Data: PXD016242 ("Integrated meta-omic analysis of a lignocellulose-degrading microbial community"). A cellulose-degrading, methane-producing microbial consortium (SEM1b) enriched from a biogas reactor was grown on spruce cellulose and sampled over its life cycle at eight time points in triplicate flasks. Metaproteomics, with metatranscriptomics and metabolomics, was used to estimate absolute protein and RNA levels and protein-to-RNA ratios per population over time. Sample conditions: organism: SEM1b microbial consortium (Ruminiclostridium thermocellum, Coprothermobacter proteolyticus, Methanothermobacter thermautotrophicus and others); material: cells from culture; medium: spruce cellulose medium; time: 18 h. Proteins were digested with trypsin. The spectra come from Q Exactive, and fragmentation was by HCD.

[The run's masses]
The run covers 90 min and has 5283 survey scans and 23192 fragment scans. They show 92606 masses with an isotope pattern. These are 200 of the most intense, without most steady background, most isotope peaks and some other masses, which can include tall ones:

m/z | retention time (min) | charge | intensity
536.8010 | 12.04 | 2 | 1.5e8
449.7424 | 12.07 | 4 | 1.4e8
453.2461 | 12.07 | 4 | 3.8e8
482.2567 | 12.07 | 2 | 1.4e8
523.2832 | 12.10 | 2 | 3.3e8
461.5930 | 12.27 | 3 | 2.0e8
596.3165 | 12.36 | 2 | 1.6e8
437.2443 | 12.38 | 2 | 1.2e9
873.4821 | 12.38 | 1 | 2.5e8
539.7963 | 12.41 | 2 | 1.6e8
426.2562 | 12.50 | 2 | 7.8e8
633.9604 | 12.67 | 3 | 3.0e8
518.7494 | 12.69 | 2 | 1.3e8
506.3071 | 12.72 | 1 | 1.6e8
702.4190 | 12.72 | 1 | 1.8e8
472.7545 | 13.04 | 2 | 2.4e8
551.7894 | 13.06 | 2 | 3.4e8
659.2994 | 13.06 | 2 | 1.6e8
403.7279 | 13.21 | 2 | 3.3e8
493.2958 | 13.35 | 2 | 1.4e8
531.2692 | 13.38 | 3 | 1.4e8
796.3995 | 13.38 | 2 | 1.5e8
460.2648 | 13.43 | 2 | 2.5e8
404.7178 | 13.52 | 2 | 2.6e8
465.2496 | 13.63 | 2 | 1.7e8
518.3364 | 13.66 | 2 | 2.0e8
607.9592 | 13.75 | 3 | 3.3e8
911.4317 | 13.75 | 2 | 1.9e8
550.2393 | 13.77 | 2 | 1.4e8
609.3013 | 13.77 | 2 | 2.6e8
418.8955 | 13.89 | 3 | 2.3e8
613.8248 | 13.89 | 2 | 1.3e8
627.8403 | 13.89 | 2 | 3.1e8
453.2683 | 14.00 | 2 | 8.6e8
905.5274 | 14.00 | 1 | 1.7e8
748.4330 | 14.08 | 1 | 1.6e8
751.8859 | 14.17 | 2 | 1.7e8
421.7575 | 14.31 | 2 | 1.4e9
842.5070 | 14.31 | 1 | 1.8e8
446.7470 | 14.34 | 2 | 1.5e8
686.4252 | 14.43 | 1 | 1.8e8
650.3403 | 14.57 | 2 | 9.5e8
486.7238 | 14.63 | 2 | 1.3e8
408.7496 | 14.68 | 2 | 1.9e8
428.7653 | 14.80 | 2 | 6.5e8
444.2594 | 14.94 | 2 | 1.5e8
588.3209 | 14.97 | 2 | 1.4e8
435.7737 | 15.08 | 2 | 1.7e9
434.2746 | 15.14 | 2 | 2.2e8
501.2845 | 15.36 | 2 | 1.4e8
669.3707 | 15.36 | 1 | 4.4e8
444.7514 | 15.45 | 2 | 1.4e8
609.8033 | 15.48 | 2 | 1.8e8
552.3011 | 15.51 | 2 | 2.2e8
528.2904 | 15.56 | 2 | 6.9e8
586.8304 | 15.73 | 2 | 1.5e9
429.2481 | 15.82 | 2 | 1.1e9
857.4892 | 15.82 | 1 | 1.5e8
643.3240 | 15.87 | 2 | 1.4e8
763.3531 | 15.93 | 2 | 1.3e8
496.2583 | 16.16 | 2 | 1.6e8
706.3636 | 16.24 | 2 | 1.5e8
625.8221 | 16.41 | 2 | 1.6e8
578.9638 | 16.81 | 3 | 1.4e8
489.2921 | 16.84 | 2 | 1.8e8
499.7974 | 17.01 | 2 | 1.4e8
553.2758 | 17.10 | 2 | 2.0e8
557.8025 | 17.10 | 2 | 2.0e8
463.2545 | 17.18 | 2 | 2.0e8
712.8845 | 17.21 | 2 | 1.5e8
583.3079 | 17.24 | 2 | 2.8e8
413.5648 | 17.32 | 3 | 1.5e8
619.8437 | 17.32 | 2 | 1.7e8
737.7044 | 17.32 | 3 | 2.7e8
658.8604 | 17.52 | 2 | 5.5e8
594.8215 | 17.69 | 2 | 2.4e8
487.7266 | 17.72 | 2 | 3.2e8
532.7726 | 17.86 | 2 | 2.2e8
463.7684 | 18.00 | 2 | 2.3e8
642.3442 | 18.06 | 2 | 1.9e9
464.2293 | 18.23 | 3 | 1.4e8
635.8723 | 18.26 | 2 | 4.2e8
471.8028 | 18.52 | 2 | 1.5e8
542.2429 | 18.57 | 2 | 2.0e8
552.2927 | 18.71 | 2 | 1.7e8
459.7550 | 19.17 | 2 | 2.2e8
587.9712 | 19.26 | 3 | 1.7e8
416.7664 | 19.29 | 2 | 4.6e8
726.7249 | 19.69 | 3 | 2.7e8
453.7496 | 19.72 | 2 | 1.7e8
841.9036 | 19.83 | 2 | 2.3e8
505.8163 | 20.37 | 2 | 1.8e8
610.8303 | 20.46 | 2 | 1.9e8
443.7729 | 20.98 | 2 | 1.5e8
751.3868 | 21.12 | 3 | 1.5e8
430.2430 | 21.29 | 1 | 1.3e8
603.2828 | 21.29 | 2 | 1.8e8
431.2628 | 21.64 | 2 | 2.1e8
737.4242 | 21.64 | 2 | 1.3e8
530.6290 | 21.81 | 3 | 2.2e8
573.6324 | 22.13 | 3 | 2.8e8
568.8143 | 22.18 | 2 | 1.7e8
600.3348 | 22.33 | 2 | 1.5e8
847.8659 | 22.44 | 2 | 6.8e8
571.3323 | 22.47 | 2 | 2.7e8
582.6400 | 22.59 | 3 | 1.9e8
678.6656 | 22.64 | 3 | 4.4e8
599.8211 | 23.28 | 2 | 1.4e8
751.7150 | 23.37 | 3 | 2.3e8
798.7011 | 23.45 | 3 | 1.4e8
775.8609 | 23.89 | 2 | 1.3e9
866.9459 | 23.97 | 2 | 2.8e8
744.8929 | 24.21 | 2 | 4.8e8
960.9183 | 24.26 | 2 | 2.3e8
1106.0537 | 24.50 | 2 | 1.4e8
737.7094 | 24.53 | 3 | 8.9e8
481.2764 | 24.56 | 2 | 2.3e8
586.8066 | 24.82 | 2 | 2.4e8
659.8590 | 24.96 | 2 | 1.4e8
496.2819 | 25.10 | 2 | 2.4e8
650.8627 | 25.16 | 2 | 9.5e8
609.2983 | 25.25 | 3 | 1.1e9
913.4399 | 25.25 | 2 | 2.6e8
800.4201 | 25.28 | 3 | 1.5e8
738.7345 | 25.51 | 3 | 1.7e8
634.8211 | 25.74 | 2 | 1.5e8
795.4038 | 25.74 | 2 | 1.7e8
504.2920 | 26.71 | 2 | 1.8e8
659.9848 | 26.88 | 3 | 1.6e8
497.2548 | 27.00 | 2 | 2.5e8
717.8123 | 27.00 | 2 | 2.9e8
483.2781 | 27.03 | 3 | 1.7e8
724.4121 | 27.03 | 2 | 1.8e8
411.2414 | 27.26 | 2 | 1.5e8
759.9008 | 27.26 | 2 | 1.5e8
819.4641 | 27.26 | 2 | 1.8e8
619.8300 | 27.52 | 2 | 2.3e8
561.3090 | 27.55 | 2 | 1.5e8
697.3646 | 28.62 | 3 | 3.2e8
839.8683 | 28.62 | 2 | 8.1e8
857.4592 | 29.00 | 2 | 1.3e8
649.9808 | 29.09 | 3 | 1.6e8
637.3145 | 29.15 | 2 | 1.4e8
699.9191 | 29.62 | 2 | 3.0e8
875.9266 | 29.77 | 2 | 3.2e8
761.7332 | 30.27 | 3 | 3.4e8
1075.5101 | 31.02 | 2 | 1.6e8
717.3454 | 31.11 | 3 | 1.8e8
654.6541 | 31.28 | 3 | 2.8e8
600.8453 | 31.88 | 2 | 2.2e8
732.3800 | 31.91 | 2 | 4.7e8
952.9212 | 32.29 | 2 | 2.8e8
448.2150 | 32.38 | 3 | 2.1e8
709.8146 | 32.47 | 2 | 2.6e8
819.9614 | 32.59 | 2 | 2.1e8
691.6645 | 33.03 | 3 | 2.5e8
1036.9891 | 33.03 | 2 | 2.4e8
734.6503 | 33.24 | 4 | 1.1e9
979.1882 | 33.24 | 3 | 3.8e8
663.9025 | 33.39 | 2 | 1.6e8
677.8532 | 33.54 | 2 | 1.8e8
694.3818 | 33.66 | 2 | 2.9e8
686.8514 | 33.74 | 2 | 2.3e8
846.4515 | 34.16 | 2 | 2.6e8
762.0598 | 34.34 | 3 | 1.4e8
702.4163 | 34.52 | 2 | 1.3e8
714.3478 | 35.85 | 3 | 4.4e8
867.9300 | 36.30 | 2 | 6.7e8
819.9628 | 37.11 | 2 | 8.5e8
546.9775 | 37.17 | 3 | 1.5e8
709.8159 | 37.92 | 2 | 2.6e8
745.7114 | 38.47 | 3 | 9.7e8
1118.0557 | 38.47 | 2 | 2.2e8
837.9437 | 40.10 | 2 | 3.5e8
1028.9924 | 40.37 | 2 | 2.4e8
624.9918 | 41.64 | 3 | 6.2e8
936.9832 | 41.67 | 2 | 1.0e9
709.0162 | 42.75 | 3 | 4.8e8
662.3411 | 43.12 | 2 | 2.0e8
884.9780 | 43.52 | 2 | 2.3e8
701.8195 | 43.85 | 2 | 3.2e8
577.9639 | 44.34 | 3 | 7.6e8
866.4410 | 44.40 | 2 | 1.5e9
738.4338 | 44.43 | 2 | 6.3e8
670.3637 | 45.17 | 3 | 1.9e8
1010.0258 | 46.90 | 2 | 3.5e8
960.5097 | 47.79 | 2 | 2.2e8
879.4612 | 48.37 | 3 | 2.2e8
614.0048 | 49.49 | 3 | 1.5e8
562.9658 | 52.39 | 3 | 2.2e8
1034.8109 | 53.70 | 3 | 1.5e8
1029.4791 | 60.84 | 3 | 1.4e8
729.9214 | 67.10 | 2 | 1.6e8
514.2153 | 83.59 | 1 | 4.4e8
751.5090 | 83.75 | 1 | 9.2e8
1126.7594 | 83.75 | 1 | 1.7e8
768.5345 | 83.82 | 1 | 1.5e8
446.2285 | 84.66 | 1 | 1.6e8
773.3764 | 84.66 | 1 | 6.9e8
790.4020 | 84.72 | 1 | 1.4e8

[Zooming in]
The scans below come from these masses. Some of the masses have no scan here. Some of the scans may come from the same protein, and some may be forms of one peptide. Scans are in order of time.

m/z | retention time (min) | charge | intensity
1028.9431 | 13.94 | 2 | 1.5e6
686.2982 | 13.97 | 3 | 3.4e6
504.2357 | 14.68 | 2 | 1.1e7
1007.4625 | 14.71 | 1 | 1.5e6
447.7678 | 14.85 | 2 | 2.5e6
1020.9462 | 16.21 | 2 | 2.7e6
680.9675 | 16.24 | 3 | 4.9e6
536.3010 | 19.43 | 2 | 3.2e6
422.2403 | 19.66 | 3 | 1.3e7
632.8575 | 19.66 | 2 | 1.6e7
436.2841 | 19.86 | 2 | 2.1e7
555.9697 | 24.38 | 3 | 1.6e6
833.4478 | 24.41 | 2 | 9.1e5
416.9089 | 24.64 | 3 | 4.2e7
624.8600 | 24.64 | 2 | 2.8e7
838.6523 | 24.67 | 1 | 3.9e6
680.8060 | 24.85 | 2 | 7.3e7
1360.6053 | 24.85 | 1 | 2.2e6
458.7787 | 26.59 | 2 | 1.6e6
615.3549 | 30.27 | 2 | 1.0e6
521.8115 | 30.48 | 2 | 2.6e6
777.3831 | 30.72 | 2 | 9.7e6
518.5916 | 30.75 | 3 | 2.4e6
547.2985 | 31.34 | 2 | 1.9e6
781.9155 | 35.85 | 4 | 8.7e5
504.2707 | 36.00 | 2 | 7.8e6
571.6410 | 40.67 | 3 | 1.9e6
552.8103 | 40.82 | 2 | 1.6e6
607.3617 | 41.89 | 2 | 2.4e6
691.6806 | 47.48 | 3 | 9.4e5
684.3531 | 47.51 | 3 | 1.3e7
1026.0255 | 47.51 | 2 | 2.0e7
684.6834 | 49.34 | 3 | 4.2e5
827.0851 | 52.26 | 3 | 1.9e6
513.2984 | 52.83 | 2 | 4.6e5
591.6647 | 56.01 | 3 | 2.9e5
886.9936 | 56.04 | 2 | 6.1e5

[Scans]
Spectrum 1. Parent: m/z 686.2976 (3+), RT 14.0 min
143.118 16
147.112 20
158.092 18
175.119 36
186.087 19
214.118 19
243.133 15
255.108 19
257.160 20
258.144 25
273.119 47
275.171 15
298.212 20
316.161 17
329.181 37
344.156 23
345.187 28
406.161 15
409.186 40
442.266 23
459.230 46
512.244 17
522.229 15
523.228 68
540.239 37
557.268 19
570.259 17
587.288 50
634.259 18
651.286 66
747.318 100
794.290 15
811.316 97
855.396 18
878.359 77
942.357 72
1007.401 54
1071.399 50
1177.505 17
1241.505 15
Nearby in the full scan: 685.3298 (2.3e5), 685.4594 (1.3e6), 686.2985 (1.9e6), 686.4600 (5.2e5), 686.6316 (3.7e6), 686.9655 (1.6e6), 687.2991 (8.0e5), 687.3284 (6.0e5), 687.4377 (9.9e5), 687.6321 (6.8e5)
Shortlist:
1. ASNAGGVATSGLEMC(+57.02)QNSM(+15.99)R [99%]
From: Glutamate dehydrogenase (Cthe_0374, A3DCD3, Acetivibrio thermocellus)
Ions assigned: 158.092 y1-NH3 | 175.119 y1 | 186.087 int(NA) | 214.118 int(GGV) | 243.133 int(LE) | 255.108 b3-H2O | 258.144 int(SGL) | 273.119 b3 | 316.161 a4 | 329.181 int(GVAT) | 344.156 b4 | 345.187 y3-CH4SO | 406.161 y6^2+ | 409.186 y3 | 459.230 y4-CH4SO | 523.228 y4 | 540.239 b7-NH3 | 557.268 b7 | 587.288 y5-CH4SO | 634.259 y5-NH3 | 651.286 y5 | 747.318 y6-CH4SO | 794.290 y6-NH3 | 811.316 y6 | 855.396 b11-H2O | 878.359 y7-CH4SO | 942.357 y7 | 1007.401 y8-CH4SO | 1071.399 y8 | 1177.505 y10-CH4SO | 1241.505 y10

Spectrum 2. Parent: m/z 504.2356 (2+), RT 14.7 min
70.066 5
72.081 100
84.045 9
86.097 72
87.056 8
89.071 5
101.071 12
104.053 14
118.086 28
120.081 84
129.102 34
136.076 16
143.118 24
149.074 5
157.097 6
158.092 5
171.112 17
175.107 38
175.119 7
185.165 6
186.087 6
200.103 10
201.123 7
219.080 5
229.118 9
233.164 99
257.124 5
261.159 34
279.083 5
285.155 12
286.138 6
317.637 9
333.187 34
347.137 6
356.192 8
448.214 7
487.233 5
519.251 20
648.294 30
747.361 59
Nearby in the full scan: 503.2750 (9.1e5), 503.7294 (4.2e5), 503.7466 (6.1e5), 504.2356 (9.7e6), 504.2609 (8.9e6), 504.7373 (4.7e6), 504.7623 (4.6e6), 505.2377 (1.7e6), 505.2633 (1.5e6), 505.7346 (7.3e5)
Shortlist:
1. VANAMM(+15.99)AQGV [85%]
2. VANAM(+15.99)MAQGV [10%]
The site of the modification is ambiguous.
From: Glutamate dehydrogenase (Cthe_0374, A3DCD3, Acetivibrio thermocellus)
Ions assigned (first sequence): 72.081 immonium V | 84.045 immonium Q-NH3 | 87.056 immonium N | 101.071 immonium Q | 104.053 immonium M | 118.086 y1 | 143.118 a2 | 157.097 y2-H2O | 171.112 b2 | 175.107 y2 | 257.124 int(ANA) | 285.155 b3 | 286.138 y3-NH3 | 347.137 int(M(+15.99)AQ) | 356.192 b4 | 487.233 b5

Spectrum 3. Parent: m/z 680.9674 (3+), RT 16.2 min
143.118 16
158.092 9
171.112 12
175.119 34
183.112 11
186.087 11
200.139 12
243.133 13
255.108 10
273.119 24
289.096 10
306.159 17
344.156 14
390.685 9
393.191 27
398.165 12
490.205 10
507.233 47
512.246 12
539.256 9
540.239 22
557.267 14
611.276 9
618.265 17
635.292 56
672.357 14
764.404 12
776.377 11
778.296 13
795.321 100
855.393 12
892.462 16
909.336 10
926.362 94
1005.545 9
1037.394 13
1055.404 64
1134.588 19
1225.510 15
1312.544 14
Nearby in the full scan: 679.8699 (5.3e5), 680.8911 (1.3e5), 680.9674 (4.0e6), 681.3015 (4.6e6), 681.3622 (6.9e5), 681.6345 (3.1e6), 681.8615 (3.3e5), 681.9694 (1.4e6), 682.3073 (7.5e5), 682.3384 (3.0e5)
Against scan 1, the neutral mass is about 15.99 Da lighter. The peaks in common include scan 1's b3, b4, b7 and y1. Shifted by that mass, divided by the ion's charge: scan 1's y3 to 393.191, y4 to 507.233, y5 to 635.292, y6 to 795.321, y6^2+ to 398.165.
Shortlist:
1. ASNAGGVATSGLEMC(+57.02)QNSMR [99%]
From: Glutamate dehydrogenase (Cthe_0374, A3DCD3, Acetivibrio thermocellus)
Ions assigned: 143.118 int(VA-CO) | 158.092 y1-NH3 | 171.112 int(VA) | 175.119 y1 | 186.087 int(NA) | 243.133 int(LE) | 255.108 b3-H2O | 273.119 b3 | 289.096 int(C(+57.02)Q) | 306.159 y2 | 344.156 b4 | 393.191 y3 | 398.165 y6^2+ | 490.205 y4-NH3 | 507.233 y4 | 539.256 b7-H2O | 540.239 b7-NH3 | 557.267 b7 | 611.276 b8-NH3 | 618.265 y5-NH3 | 635.292 y5 | 778.296 y6-NH3 | 795.321 y6 | 855.393 b11-H2O | 909.336 y7-NH3 | 926.362 y7 | 1037.394 y8-H2O | 1055.404 y8 | 1225.510 y10 | 1312.544 y11

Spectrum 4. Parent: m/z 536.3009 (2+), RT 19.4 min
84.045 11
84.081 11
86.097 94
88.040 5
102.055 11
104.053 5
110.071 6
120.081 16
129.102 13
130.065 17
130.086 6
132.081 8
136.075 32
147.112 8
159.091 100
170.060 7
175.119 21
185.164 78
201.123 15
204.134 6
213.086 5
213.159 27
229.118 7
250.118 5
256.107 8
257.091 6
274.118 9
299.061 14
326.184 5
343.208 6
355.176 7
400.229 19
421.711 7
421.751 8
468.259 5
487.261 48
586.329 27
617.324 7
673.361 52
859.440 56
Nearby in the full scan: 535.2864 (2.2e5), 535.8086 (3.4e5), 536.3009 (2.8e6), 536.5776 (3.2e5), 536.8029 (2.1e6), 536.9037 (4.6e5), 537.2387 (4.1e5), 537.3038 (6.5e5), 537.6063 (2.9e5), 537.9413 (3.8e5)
Shortlist:
1. LVWSVSGPAR [99%]
From: Coagulation factor 5/8 type domain protein (Cthe_0821, A3DDM7, Acetivibrio thermocellus)
Ions assigned: 86.097 immonium L/I | 159.091 immonium W | 175.119 y1 | 185.164 a2 | 213.159 b2 | 256.107 int(WS-H2O) | 274.118 int(WS) | 326.184 y3-NH3 | 343.208 y3 | 400.229 y4 | 421.711 y8-NH3^2+ | 468.259 b4-H2O | 487.261 y5 | 586.329 y6 | 673.361 y7 | 859.440 y8

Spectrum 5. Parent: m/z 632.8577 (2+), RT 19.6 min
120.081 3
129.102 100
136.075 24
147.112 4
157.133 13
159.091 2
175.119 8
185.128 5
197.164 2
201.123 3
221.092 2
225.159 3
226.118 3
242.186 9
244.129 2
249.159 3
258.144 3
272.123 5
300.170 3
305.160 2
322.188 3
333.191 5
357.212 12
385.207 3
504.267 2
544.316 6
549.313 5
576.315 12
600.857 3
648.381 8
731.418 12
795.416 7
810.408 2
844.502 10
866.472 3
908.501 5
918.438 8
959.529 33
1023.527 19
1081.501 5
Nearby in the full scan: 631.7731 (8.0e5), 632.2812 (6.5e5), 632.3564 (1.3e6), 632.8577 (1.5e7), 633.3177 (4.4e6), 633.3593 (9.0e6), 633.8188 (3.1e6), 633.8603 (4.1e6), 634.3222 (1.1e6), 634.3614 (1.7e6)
Shortlist:
1. LKDIM(+15.99)VNIFR [99%]
From: Glutamate dehydrogenase (Cthe_0374, A3DCD3, Acetivibrio thermocellus)
Ions assigned: 120.081 immonium F | 175.119 y1 | 225.159 b2-NH3 | 242.186 b2 | 305.160 y2-NH3 | 322.188 y2 | 357.212 b3 | 544.316 y9-CH4SO^2+ | 549.313 y4 | 576.315 y9^2+ | 600.857 p-CH4SO^2+ | 648.381 y5 | 731.418 y6-CH4SO | 795.416 y6 | 844.502 y7-CH4SO | 908.501 y7 | 959.529 y8-CH4SO | 1023.527 y8

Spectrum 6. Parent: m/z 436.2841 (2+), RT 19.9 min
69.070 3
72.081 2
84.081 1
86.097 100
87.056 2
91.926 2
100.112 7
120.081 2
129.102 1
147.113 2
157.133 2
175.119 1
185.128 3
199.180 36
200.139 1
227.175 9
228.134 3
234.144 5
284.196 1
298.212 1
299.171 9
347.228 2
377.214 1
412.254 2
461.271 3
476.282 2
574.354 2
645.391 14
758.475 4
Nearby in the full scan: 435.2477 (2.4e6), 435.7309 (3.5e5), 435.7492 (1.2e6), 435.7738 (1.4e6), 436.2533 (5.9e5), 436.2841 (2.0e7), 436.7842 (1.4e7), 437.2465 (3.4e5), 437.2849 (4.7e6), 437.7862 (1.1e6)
Shortlist:
1. ILAINLSK [99%]
From: Aspartate ammonia-lyase (Aspartase) (aspA, F4LW58, Tepidanaerobacter acetatoxydans)
Ions assigned: 84.081 immonium K-NH3 | 86.097 immonium L/I | 87.056 immonium N | 129.102 y1-H2O | 147.113 y1 | 157.133 int(LA-CO) | 185.128 int(LA) | 199.180 a2 | 200.139 int(IN-CO) | 227.175 b2 | 228.134 int(IN) | 234.144 y2 | 298.212 b3 | 299.171 int(AIN) | 347.228 y3 | 412.254 int(LAIN) | 461.271 y4 | 574.354 y5 | 645.391 y6 | 758.475 y7

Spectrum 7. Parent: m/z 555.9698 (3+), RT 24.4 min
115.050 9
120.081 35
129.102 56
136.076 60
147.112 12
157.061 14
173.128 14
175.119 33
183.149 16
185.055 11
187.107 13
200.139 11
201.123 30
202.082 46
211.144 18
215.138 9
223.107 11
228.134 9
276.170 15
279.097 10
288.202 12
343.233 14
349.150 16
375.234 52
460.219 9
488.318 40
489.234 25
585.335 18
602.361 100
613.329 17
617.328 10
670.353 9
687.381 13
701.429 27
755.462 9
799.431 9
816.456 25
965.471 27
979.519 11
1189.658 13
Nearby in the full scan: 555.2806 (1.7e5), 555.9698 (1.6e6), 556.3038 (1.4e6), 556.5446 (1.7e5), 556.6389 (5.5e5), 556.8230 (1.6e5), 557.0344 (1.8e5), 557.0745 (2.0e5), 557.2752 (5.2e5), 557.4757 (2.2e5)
Shortlist:
1. SNFKPLYDVNLSIR [99%]
From: Formate--tetrahydrofolate ligase (fhs, A3DI22, Acetivibrio thermocellus)
Ions assigned: 120.081 immonium F | 136.076 immonium Y | 173.128 int(LS-CO) | 175.119 y1 | 183.149 int(PL-CO) | 185.055 b2-NH3 | 200.139 int(NL-CO) | 201.123 int(LS) | 202.082 b2 | 211.144 int(PL) | 228.134 int(NL) | 276.170 int(FK) | 279.097 int(YD) | 288.202 y2 | 349.150 b3 | 375.234 y3 | 460.219 b4-NH3 | 488.318 y4 | 489.234 int(PLYD) | 585.335 y5-NH3 | 602.361 y5 | 670.353 b6-NH3 | 687.381 b6 | 701.429 y6 | 799.431 y7-NH3 | 816.456 y7 | 965.471 b8 | 979.519 y8 | 1189.658 y10

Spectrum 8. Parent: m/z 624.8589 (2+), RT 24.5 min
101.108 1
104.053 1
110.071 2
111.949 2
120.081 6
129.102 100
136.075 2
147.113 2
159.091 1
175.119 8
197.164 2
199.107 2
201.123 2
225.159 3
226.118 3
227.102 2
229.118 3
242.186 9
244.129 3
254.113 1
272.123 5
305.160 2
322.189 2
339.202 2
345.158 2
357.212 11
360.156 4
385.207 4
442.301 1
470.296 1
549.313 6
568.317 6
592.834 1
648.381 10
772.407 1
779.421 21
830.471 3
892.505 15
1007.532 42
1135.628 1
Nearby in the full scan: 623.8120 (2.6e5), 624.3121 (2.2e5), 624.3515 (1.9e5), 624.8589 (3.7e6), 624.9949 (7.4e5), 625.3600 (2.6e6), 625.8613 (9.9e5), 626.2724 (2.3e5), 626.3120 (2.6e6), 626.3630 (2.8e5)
Compared with scan 5, this peptide measures about 16.00 Da lighter. The peaks in common include that scan's b2, b3, y1, y2, y4 and y5. Shifted by that mass, divided by the ion's charge: that scan's y6 to 779.421, y7 to 892.505, y8 to 1007.532, y9^2+ to 568.317.
Shortlist:
1. LKDIMVNIFR [99%]
From: Glutamate dehydrogenase (Cthe_0374, A3DCD3, Acetivibrio thermocellus)
Ions assigned: 101.108 immonium K | 104.053 immonium M | 120.081 immonium F | 175.119 y1 | 201.123 int(DI-CO) | 225.159 b2-NH3 | 229.118 int(DI) | 242.186 b2 | 244.129 int(KD) | 305.160 y2-NH3 | 322.189 y2 | 339.202 b3-H2O | 345.158 int(MVN) | 357.212 b3 | 360.156 int(DIM) | 442.301 a4 | 470.296 b4 | 549.313 y4 | 568.317 y9^2+ | 648.381 y5 | 779.421 y6 | 892.505 y7 | 1007.532 y8 | 1135.628 y9

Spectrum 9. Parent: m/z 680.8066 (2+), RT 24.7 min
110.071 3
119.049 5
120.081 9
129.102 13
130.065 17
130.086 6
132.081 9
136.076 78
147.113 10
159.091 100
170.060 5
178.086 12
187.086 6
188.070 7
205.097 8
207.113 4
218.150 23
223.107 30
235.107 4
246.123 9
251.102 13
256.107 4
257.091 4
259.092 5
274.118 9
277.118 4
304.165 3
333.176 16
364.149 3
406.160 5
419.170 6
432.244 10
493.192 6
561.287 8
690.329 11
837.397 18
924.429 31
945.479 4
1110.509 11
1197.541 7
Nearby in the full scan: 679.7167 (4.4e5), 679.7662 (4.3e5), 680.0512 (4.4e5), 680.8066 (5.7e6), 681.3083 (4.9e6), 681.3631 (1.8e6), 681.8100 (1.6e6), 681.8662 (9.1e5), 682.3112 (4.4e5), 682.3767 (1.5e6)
Shortlist:
1. YSWSFEEVDAK [99%]
From: Glutamate dehydrogenase (Cthe_0374, A3DCD3, Acetivibrio thermocellus)
Ions assigned: 120.081 immonium F | 129.102 y1-H2O | 130.086 y1-NH3 | 136.076 immonium Y | 147.113 y1 | 159.091 immonium W | 207.113 int(SF-CO) | 218.150 y2 | 223.107 a2 | 235.107 int(SF) | 246.123 int(SW-CO) | 251.102 b2 | 256.107 int(SW-H2O) | 259.092 int(EE) | 274.118 int(SW) | 277.118 int(FE) | 333.176 y3 | 364.149 int(SFE) | 406.160 int(FEE) | 419.170 b3-H2O | 432.244 y4 | 493.192 int(SFEE) | 561.287 y5 | 690.329 y6 | 837.397 y7 | 924.429 y8 | 1110.509 y9 | 1197.541 y10

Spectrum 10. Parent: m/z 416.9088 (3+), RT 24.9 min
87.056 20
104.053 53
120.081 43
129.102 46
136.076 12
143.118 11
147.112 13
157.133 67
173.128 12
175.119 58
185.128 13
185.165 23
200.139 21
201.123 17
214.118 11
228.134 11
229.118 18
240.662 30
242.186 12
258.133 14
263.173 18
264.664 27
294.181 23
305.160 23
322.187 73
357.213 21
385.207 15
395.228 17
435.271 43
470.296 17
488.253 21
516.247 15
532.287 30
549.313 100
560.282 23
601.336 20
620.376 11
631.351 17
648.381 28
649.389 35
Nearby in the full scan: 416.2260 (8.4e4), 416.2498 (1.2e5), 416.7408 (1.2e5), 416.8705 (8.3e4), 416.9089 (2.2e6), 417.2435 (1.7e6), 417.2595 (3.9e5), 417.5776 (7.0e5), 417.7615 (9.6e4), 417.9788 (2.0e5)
Same neutral mass as scan 8, in a different charge state and at about the same time. Shared peaks include scan 8's b2, b3, b4, y1, y2, y4 and y5.
Shortlist:
1. LKDIMVNIFR [98%]
From: Glutamate dehydrogenase (Cthe_0374, A3DCD3, Acetivibrio thermocellus)
Ions assigned: 87.056 immonium N | 104.053 immonium M | 120.081 immonium F | 175.119 y1 | 200.139 int(NI-CO) | 201.123 int(DI-CO) | 214.118 int(VN) | 228.134 int(NI) | 229.118 int(DI) | 242.186 b2 | 305.160 y2-NH3 | 322.187 y2 | 357.213 b3 | 435.271 y3 | 470.296 b4 | 488.253 int(KDIM) | 532.287 y4-NH3 | 549.313 y4 | 601.336 b5 | 631.351 y5-NH3 | 648.381 y5

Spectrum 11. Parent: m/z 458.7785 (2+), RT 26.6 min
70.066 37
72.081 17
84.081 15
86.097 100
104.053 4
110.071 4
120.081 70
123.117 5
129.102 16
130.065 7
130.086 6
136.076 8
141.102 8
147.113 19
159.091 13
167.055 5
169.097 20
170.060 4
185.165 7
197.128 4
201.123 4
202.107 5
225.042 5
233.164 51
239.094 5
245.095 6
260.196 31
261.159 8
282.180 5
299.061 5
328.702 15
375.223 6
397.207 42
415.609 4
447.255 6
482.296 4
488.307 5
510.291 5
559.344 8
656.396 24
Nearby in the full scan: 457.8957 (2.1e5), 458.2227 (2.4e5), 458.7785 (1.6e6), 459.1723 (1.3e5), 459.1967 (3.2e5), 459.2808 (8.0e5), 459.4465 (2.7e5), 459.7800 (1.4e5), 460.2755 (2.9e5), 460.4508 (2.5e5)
Shortlist:
1. LFPAIDIK [99%]
From: Transcription termination factor Rho (rho, B5Y8S3, Coprothermobacter proteolyticus)
Ions assigned: 70.066 immonium P | 84.081 immonium K-NH3 | 86.097 immonium L/I | 120.081 immonium F | 129.102 y1-H2O | 130.086 y1-NH3 | 141.102 int(PA-CO) | 147.113 y1 | 169.097 int(PA) | 233.164 a2 | 260.196 y2 | 261.159 b2 | 282.180 int(PAI) | 328.702 y6^2+ | 375.223 y3 | 397.207 int(PAID) | 488.307 y4 | 510.291 int(PAIDI) | 559.344 y5 | 656.396 y6

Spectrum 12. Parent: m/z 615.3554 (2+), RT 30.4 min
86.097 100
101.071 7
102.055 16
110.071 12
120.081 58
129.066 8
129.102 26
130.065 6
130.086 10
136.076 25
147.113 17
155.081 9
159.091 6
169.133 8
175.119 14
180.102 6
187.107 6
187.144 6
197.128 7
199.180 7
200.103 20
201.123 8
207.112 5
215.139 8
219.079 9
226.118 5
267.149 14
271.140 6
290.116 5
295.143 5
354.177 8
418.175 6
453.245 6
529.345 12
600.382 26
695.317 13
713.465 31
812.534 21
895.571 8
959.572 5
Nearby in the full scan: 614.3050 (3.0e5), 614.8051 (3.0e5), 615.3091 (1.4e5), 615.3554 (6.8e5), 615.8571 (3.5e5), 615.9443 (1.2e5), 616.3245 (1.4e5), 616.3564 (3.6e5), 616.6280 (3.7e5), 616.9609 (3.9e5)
Shortlist: unassigned

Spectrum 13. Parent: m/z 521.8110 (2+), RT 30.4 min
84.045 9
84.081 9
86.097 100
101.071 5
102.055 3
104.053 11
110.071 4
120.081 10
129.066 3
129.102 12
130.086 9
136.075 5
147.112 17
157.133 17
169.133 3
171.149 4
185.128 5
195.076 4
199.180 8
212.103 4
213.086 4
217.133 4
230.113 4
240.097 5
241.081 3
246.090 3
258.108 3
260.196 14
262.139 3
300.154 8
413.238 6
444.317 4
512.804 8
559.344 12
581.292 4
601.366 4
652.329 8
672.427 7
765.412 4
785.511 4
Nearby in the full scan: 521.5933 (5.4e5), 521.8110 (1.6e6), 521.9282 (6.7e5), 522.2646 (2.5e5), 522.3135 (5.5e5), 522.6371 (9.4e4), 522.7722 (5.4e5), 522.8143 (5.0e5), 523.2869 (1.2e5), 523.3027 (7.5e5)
Shortlist:
1. QELIDAILK [99%]
From: Transcription termination factor Rho (rho, B5Y8S3, Coprothermobacter proteolyticus)
Ions assigned: 84.045 immonium E-H2O | 84.081 immonium K-NH3 | 86.097 immonium L/I | 101.071 a1 | 102.055 immonium E | 129.102 y1-H2O | 130.086 y1-NH3 | 147.112 y1 | 157.133 int(AI-CO) | 185.128 int(AI) | 230.113 a2 | 240.097 b2-H2O | 241.081 b2-NH3 | 258.108 b2 | 260.196 y2 | 300.154 int(IDA) | 413.238 int(LIDA) | 444.317 y4 | 512.804 p-H2O^2+ | 559.344 y5 | 581.292 b5-H2O | 652.329 b6-H2O | 672.427 y6 | 765.412 b7-H2O | 785.511 y7

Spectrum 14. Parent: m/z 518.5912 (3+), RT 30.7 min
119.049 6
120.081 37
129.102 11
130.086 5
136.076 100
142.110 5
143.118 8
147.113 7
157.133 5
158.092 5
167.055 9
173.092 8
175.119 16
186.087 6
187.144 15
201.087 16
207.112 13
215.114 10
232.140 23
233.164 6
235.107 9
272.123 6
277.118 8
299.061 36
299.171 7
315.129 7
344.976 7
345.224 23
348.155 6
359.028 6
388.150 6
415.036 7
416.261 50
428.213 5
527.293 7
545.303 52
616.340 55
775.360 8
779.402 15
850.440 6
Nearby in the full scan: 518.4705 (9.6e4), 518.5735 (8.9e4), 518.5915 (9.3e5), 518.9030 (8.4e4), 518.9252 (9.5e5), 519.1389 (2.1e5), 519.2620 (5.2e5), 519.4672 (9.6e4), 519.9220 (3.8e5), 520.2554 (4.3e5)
Shortlist:
1. LGQEFEAYAQ(+0.98)AIGR [99%]
From: Aspartate ammonia-lyase (Aspartase) (aspA, F4LW58, Tepidanaerobacter acetatoxydans)
Ions assigned: 120.081 immonium F | 136.076 immonium Y | 143.118 a2 | 158.092 y1-NH3 | 173.092 int(EA-CO) | 175.119 y1 | 186.087 int(GQ) | 201.087 int(EA) | 207.112 int(AY-CO) | 215.114 y2-NH3 | 232.140 y2 | 235.107 int(AY) | 272.123 int(AQ(+0.98)A) | 277.118 int(EF) | 299.171 b3 | 315.129 int(GQE) | 345.224 y3 | 348.155 int(FEA) | 416.261 y4 | 428.213 b4 | 545.303 y5 | 616.340 y6 | 775.360 b7 | 779.402 y7 | 850.440 y8

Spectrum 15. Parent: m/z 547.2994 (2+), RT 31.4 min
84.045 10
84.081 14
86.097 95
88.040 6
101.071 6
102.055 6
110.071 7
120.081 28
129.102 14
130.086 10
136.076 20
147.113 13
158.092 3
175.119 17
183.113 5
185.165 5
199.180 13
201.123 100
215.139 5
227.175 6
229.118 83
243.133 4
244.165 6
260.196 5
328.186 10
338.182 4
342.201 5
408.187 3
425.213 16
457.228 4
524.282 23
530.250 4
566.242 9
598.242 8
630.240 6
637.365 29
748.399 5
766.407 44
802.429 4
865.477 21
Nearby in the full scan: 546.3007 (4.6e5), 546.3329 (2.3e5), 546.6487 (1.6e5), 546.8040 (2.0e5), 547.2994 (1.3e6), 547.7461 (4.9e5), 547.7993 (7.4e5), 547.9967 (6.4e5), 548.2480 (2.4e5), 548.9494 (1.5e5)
Shortlist:
1. DLVELVSYR [99%]
From: Aluminum resistance family protein (Cst_c15850, L7VQ69, Thermoclostridium stercorarium)
Ions assigned: 84.045 immonium E-H2O | 86.097 immonium L/I | 88.040 a1 | 102.055 immonium E | 136.076 immonium Y | 158.092 y1-NH3 | 175.119 y1 | 201.123 a2 | 215.139 int(EL-CO) | 229.118 b2 | 243.133 int(EL) | 328.186 b3 | 338.182 y2 | 342.201 int(LVE) | 408.187 y3-NH3 | 425.213 y3 | 457.228 b4 | 524.282 y4 | 637.365 y5 | 748.399 y6-H2O | 766.407 y6 | 865.477 y7

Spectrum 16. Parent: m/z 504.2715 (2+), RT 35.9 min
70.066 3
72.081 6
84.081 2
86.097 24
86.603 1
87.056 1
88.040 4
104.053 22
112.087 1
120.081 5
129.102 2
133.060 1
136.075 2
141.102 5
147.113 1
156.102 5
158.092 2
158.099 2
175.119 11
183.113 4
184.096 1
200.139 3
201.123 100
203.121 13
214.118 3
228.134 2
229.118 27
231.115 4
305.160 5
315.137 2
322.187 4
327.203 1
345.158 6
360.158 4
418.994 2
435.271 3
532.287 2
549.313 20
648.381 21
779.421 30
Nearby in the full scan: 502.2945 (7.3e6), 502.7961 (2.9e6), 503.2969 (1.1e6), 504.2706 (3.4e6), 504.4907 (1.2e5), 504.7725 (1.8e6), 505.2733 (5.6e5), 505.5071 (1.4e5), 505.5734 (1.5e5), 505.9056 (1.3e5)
Against scan 8, the neutral mass is about 241.17 Da lighter. Recurring here: that scan's y1, y2, y4, y5 and y6. Shifted by that mass: scan 8's b4 to 229.118 (b2 here).
Shortlist:
1. DIMVNIFR [99%]
From: Glutamate dehydrogenase (Cthe_0374, A3DCD3, Acetivibrio thermocellus)
Ions assigned: 72.081 immonium V | 86.097 immonium L/I | 87.056 immonium N | 88.040 a1 | 104.053 immonium M | 112.087 immonium R-NH3 | 120.081 immonium F | 158.092 y1-NH3 | 175.119 y1 | 200.139 int(NI-CO) | 201.123 a2 | 203.121 int(MV-CO) | 214.118 int(VN) | 228.134 int(NI) | 229.118 b2 | 231.115 int(MV) | 305.160 y2-NH3 | 322.187 y2 | 327.203 int(VNI) | 345.158 int(MVN) | 360.158 b3 | 435.271 y3 | 532.287 y4-NH3 | 549.313 y4 | 648.381 y5 | 779.421 y6

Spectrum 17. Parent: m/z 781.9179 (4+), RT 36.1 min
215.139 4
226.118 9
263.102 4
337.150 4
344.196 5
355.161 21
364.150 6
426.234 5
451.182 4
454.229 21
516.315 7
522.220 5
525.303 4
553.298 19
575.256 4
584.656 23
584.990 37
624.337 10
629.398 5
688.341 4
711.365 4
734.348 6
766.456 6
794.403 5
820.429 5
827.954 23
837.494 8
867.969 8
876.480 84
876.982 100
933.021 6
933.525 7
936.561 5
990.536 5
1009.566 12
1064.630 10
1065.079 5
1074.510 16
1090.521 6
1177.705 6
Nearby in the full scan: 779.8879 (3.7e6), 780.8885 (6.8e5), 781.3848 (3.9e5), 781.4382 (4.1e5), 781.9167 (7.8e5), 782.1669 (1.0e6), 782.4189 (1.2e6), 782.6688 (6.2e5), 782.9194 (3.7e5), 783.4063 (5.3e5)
Shortlist:
1. SVPGAEVVASTFDLPPENHIQVAHIVLER [90%]
From: Transcription termination factor Rho (rho, B5Y8S3, Coprothermobacter proteolyticus)
Ions assigned: 226.118 int(PGA) | 355.161 int(PGAE) | 364.150 int(TFD) | 451.182 int(STFD) | 454.229 int(PGAEV) | 516.315 y4 | 553.298 int(PGAEVV) | 575.256 int(PPENH) | 584.656 y15^3+ | 584.990 y15^3+ iso1 | 629.398 y5 | 688.341 int(PPENHI) | 766.456 y6 | 827.954 y14^2+ | 837.494 y7 | 867.969 y15-NH3^2+ | 876.480 y15^2+ | 876.982 y15^2+ iso1 | 933.021 y16^2+ | 933.525 y16^2+ iso1 | 936.561 y8 | 990.536 y17^2+ | 1064.630 y9 | 1177.705 y10

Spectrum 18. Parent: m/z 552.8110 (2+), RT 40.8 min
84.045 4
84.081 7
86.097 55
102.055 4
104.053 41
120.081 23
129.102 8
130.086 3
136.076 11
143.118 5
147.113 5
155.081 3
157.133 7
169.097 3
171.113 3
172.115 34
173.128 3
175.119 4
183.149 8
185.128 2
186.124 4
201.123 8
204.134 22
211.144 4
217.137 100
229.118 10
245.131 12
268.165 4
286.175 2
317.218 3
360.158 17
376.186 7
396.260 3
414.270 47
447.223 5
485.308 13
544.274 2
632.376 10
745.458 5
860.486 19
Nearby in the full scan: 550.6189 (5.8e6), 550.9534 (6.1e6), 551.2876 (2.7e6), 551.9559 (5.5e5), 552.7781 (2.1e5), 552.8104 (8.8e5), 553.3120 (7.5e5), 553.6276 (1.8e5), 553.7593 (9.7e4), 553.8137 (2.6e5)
Shortlist:
1. MIDLFAPIGK [99%]
From: Transcription termination factor Rho (rho, B5Y8S3, Coprothermobacter proteolyticus)
Ions assigned: 84.081 immonium K-NH3 | 86.097 immonium L/I | 104.053 immonium M | 120.081 immonium F | 129.102 y1-H2O | 130.086 y1-NH3 | 143.118 int(IG-CO) | 147.113 y1 | 169.097 int(AP) | 171.113 int(IG) | 183.149 int(PI-CO) | 186.124 y2-H2O | 201.123 int(ID-CO) | 204.134 y2 | 211.144 int(PI) | 217.137 a2 | 229.118 int(ID) | 245.131 b2 | 268.165 int(PIG) | 317.218 y3 | 360.158 b3 | 376.186 int(DLF) | 396.260 y4-H2O | 414.270 y4 | 447.223 int(DLFA) | 485.308 y5 | 632.376 y6 | 745.458 y7 | 860.486 y8

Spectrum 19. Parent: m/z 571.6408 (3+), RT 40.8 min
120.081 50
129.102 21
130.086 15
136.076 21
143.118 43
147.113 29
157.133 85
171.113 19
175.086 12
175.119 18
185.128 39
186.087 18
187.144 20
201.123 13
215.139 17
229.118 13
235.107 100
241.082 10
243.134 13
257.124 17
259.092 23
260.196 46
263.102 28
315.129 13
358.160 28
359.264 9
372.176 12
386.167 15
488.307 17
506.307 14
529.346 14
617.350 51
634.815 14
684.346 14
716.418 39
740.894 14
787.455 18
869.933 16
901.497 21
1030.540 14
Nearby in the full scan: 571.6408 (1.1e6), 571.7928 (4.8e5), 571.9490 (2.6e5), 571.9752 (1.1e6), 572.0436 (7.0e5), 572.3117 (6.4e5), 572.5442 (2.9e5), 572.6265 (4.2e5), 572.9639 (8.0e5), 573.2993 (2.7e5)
Shortlist:
1. AIAGQELENAVEEVIK [99%]
From: Transcription termination factor Rho (rho, B5Y8S3, Coprothermobacter proteolyticus)
Ions assigned: 129.102 y1-H2O | 130.086 y1-NH3 | 147.113 y1 | 157.133 a2 | 185.128 b2 | 257.124 int(AGQ) | 260.196 y2 | 315.129 int(GQE) | 358.160 int(VEE) | 359.264 y3 | 372.176 int(ELE) | 386.167 int(AGQE) | 488.307 y4 | 617.350 y5 | 716.418 y6 | 787.455 y7 | 901.497 y8 | 1030.540 y9

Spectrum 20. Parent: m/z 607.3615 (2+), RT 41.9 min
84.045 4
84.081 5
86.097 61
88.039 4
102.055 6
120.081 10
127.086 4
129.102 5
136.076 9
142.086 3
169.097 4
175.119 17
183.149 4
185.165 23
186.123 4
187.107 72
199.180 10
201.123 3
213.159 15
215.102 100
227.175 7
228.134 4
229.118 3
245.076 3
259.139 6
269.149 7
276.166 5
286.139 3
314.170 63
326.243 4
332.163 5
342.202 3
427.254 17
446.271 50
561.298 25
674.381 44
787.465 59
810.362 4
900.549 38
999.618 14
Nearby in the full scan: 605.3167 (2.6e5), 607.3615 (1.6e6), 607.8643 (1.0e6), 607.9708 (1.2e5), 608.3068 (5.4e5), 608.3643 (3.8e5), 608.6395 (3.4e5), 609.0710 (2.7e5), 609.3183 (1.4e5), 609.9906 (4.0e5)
Shortlist:
1. DVVILLDGITR [99%]
From: Transcription termination factor Rho (rho, B5Y8S3, Coprothermobacter proteolyticus)
Ions assigned: 86.097 immonium L/I | 88.039 a1 | 175.119 y1 | 185.165 int(VI-CO) | 187.107 a2 | 199.180 int(IL-CO) | 201.123 int(LD-CO) | 213.159 int(VI) | 215.102 b2 | 227.175 int(IL) | 229.118 int(LD) | 259.139 y2-NH3 | 276.166 y2 | 286.139 int(LDG) | 314.170 b3 | 326.243 int(VIL) | 342.202 int(LLD) | 427.254 b4 | 446.271 y4 | 561.298 y5 | 674.381 y6 | 787.465 y7 | 900.549 y8 | 999.618 y9

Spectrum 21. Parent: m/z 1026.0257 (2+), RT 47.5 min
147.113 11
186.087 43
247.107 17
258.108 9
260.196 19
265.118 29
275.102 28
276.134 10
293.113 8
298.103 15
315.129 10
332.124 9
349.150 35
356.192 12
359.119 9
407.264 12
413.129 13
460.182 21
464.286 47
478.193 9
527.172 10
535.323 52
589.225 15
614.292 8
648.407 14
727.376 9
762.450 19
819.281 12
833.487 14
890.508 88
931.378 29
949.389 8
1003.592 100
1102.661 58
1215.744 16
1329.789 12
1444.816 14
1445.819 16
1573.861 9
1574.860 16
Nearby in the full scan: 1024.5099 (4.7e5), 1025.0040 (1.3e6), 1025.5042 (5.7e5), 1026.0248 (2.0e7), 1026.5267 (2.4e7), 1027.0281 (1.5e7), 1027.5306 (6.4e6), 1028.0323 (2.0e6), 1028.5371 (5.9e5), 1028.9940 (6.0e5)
Shortlist:
1. EYGQEDNLVLGANIAGFLK [99%]
From: Glutamate dehydrogenase (Cthe_0374, A3DCD3, Acetivibrio thermocellus)
Ions assigned: 147.113 y1 | 186.087 int(GQ) | 258.108 int(QE) | 260.196 y2 | 265.118 a2 | 275.102 b2-H2O | 276.134 int(AGF) | 293.113 b2 | 315.129 int(GQE) | 332.124 b3-H2O | 349.150 int(YGQ) | 356.192 int(LGAN) | 359.119 int(EDN) | 407.264 y3 | 460.182 b4-H2O | 464.286 y4 | 478.193 b4 | 535.323 y5 | 589.225 b5-H2O | 648.407 y6 | 762.450 y7 | 819.281 b7-NH3 | 833.487 y8 | 890.508 y9 | 931.378 b8-H2O | 949.389 b8 | 1003.592 y10 | 1102.661 y11 | 1215.744 y12 | 1329.789 y13 | 1444.816 y14 | 1445.819 y14 iso1 | 1573.861 y15 | 1574.860 y15 iso1

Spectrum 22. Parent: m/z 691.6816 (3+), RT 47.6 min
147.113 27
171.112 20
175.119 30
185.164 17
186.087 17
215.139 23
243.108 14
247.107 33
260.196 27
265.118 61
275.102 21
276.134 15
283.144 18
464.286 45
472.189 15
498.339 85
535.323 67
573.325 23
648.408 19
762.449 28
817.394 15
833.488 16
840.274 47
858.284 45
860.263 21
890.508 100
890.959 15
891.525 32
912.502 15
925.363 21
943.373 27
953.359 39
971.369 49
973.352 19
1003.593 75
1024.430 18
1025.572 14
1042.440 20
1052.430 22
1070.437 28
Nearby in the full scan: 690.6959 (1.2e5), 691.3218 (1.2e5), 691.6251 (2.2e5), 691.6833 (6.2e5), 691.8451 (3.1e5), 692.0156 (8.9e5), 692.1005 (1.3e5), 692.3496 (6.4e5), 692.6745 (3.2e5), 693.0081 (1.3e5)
Against scan 21, the neutral mass is about 21.99 Da heavier. Shared peaks include that scan's y2, y4, y5, y6, y7, y8, y9 and y10. Moved by the same mass: scan 21's b8 to 971.369.
Shortlist:
1. EYGQEDNLVLGANIAGFLK, carrying a sodium ion in place of a proton (+21.982 Da) at an undetermined site [90%]
From: Glutamate dehydrogenase (Cthe_0374, A3DCD3, Acetivibrio thermocellus)
Ions assigned: 147.113 y1 | 171.112 int(LG) | 186.087 int(GQ) | 243.108 int(GAN) | 260.196 y2 | 265.118 a2 | 275.102 b2-H2O | 276.134 int(AGF) | 464.286 y4 | 535.323 y5 | 648.408 y6 | 762.449 y7 | 833.488 y8 | 840.274 b7-H2O | 858.284 b7 | 890.508 y9 | 890.959 y17^2+ | 943.373 a8 | 953.359 b8-H2O | 971.369 b8 | 1003.593 y10 | 1042.440 a9 | 1052.430 b9-H2O | 1070.437 b9

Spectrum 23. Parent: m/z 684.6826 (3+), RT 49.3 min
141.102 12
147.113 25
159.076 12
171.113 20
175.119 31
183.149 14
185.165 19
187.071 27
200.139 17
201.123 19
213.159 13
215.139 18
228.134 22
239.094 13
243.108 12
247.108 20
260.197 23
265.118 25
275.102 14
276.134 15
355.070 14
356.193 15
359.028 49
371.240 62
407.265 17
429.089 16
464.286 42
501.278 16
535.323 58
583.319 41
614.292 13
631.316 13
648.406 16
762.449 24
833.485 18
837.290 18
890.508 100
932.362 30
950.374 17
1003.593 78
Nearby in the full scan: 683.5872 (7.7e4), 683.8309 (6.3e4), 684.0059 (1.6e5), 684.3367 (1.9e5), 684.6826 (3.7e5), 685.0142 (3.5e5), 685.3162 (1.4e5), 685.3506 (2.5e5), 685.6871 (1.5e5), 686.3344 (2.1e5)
Against scan 21, this peptide measures about 0.99 Da heavier. The peaks in common include scan 21's y3, y4, y5, y6, y7, y8, y9 and y10. Moved by the same mass: that scan's b8 to 950.374.
Shortlist:
1. EYGQEDN(+0.98)LVLGANIAGFLK [50%]
2. EYGQ(+0.98)EDNLVLGANIAGFLK [45%]
The site of the modification is ambiguous.
From: Glutamate dehydrogenase (Cthe_0374, A3DCD3, Acetivibrio thermocellus)
Ions assigned (first sequence): 147.113 y1 | 171.113 int(LG) | 185.165 int(LV-CO) | 200.139 int(NI-CO) | 213.159 int(LV) | 228.134 int(NI) | 243.108 int(GAN) | 260.197 y2 | 265.118 a2 | 275.102 b2-H2O | 276.134 int(AGF) | 356.193 int(LGAN) | 407.265 y3 | 464.286 y4 | 535.323 y5 | 648.406 y6 | 762.449 y7 | 833.485 y8 | 837.290 b7 | 890.508 y9 | 932.362 b8-H2O | 950.374 b8 | 1003.593 y10

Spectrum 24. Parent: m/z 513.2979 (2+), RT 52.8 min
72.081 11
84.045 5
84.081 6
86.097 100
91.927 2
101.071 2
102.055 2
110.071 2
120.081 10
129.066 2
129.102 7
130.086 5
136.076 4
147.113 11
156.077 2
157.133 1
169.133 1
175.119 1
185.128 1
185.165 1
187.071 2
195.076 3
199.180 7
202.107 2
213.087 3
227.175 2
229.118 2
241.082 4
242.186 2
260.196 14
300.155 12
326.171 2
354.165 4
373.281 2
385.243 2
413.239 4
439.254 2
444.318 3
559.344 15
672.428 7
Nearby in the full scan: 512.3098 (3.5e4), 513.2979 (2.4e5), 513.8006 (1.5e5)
Against scan 13, this peptide measures about 17.03 Da lighter. The peaks in common include that scan's y1, y2, y4, y5 and y6. Moved by the same mass: scan 13's b2 to 241.082.
Shortlist:
1. (-17.03)-QELIDAILK [99%]
From: Transcription termination factor Rho (rho, B5Y8S3, Coprothermobacter proteolyticus)
Ions assigned: 84.045 a1 | 84.081 immonium K-NH3 | 86.097 immonium L/I | 101.071 immonium Q | 102.055 immonium E | 129.102 y1-H2O | 130.086 y1-NH3 | 147.113 y1 | 157.133 int(AI-CO) | 185.128 int(AI) | 187.071 int(DA) | 199.180 int(LI-CO) | 213.087 a2 | 227.175 int(LI) | 229.118 int(ID) | 241.082 b2 | 242.186 y2-H2O | 260.196 y2 | 300.155 int(IDA) | 326.171 a3 | 354.165 b3 | 373.281 y3 | 413.239 int(LIDA) | 444.318 y4 | 559.344 y5 | 672.428 y6

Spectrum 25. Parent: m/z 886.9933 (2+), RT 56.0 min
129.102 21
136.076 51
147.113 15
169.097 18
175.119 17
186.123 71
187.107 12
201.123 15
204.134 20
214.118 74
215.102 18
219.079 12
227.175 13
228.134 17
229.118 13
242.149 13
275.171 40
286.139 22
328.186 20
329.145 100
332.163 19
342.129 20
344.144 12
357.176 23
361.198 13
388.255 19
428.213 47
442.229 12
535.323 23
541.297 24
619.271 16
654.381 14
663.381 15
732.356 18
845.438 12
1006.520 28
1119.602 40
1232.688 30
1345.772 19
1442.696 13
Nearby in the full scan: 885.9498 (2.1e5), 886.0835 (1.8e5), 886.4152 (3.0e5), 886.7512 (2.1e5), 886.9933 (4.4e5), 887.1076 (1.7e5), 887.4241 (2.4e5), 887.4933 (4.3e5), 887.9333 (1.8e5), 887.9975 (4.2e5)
Shortlist:
1. NVDVLLIDDIQFIAGK [99%]
From: Chromosomal replication initiator protein DnaA (dnaA, A0A1H3AJ25, Tepidimicrobium xylanilyticum)
Ions assigned: 129.102 y1-H2O | 147.113 y1 | 186.123 a2 | 187.107 y2-NH3 | 201.123 int(ID-CO) | 204.134 y2 | 214.118 b2 | 215.102 int(VD) | 227.175 int(LL) | 229.118 int(ID) | 242.149 int(IQ) | 275.171 y3 | 328.186 int(DVL) | 329.145 b3 | 344.144 int(IDD) | 357.176 int(DIQ) | 388.255 y4 | 428.213 b4 | 535.323 y5 | 541.297 b5 | 654.381 b6 | 663.381 y6 | 1006.520 y9 | 1119.602 y10 | 1232.688 y11 | 1345.772 y12

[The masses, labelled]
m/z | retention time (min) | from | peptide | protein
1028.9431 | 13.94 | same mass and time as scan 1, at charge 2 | ASNAGGVATSGLEMC(+57.02)QNSM(+15.99)R | Glutamate dehydrogenase (A3DCD3)
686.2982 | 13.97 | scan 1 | ASNAGGVATSGLEMC(+57.02)QNSM(+15.99)R | Glutamate dehydrogenase (A3DCD3)
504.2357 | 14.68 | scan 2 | VANAMM(+15.99)AQGV (site uncertain) | Glutamate dehydrogenase (A3DCD3)
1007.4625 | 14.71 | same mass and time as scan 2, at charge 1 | VANAMM(+15.99)AQGV (site uncertain) | Glutamate dehydrogenase (A3DCD3)
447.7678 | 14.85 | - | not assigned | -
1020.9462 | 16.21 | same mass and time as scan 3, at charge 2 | ASNAGGVATSGLEMC(+57.02)QNSMR | Glutamate dehydrogenase (A3DCD3)
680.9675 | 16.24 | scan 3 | ASNAGGVATSGLEMC(+57.02)QNSMR | Glutamate dehydrogenase (A3DCD3)
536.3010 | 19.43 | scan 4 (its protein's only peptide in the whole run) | LVWSVSGPAR | Coagulation factor 5/8 type domain protein (A3DDM7) (rests on one peptide)
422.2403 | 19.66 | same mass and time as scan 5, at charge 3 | LKDIM(+15.99)VNIFR | Glutamate dehydrogenase (A3DCD3)
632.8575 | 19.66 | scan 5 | LKDIM(+15.99)VNIFR | Glutamate dehydrogenase (A3DCD3)
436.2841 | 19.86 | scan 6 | ILAINLSK | aspA
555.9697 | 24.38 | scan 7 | SNFKPLYDVNLSIR | fhs
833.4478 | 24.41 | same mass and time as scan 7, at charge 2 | SNFKPLYDVNLSIR | fhs
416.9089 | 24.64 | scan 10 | LKDIMVNIFR | Glutamate dehydrogenase (A3DCD3)
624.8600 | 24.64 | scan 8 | LKDIMVNIFR | Glutamate dehydrogenase (A3DCD3)
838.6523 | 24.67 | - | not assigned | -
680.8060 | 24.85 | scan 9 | YSWSFEEVDAK | Glutamate dehydrogenase (A3DCD3)
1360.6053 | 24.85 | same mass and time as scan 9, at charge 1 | YSWSFEEVDAK | Glutamate dehydrogenase (A3DCD3)
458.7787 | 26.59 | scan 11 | LFPAIDIK | rho
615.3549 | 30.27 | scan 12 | not assigned | -
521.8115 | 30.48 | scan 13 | QELIDAILK | rho
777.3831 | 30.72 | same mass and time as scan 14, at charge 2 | LGQEFEAYAQ(+0.98)AIGR | aspA
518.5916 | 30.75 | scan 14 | LGQEFEAYAQ(+0.98)AIGR | aspA
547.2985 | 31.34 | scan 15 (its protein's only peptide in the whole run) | DLVELVSYR | Aluminum resistance family protein (L7VQ69) (rests on one peptide)
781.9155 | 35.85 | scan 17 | SVPGAEVVASTFDLPPENHIQVAHIVLER | rho
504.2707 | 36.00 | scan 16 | DIMVNIFR | Glutamate dehydrogenase (A3DCD3)
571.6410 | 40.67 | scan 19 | AIAGQELENAVEEVIK | rho
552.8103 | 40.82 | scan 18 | MIDLFAPIGK | rho
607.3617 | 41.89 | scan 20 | DVVILLDGITR | rho
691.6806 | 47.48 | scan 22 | EYGQEDNLVLGANIAGFLK, carrying a sodium ion in place of a proton (+21.982 Da) at an undetermined site | Glutamate dehydrogenase (A3DCD3)
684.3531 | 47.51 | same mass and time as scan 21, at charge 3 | EYGQEDNLVLGANIAGFLK | Glutamate dehydrogenase (A3DCD3)
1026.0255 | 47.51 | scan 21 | EYGQEDNLVLGANIAGFLK | Glutamate dehydrogenase (A3DCD3)
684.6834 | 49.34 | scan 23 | EYGQEDN(+0.98)LVLGANIAGFLK (site uncertain) | Glutamate dehydrogenase (A3DCD3)
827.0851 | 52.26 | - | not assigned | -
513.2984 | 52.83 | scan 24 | (-17.03)-QELIDAILK | rho
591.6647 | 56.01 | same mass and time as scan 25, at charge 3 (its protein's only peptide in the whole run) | NVDVLLIDDIQFIAGK | dnaA (rests on one peptide)
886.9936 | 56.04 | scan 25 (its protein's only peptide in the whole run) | NVDVLLIDDIQFIAGK | dnaA (rests on one peptide)

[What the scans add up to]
- Scans 1, 2, 3, 5, 8, 9, 10, 16, 21, 22 and 23: 6 peptides of Glutamate dehydrogenase (Cthe_0374, A3DCD3, Acetivibrio thermocellus). These scans cover residues 368-408 and 416-444 of its 444 residues.
- Scans 6 and 14: 2 peptides of Aspartate ammonia-lyase (Aspartase) (aspA, F4LW58, Tepidanaerobacter acetatoxydans). These scans cover residues 196-209 and 282-289 of its 466 residues.
- Scans 11, 13, 17, 18, 19, 20 and 24: 6 peptides of Transcription termination factor Rho (rho, B5Y8S3, Coprothermobacter proteolyticus). These scans cover residues 36-44, 199-208, 260-288, 298-308, 393-400 and 425-440 of its 461 residues.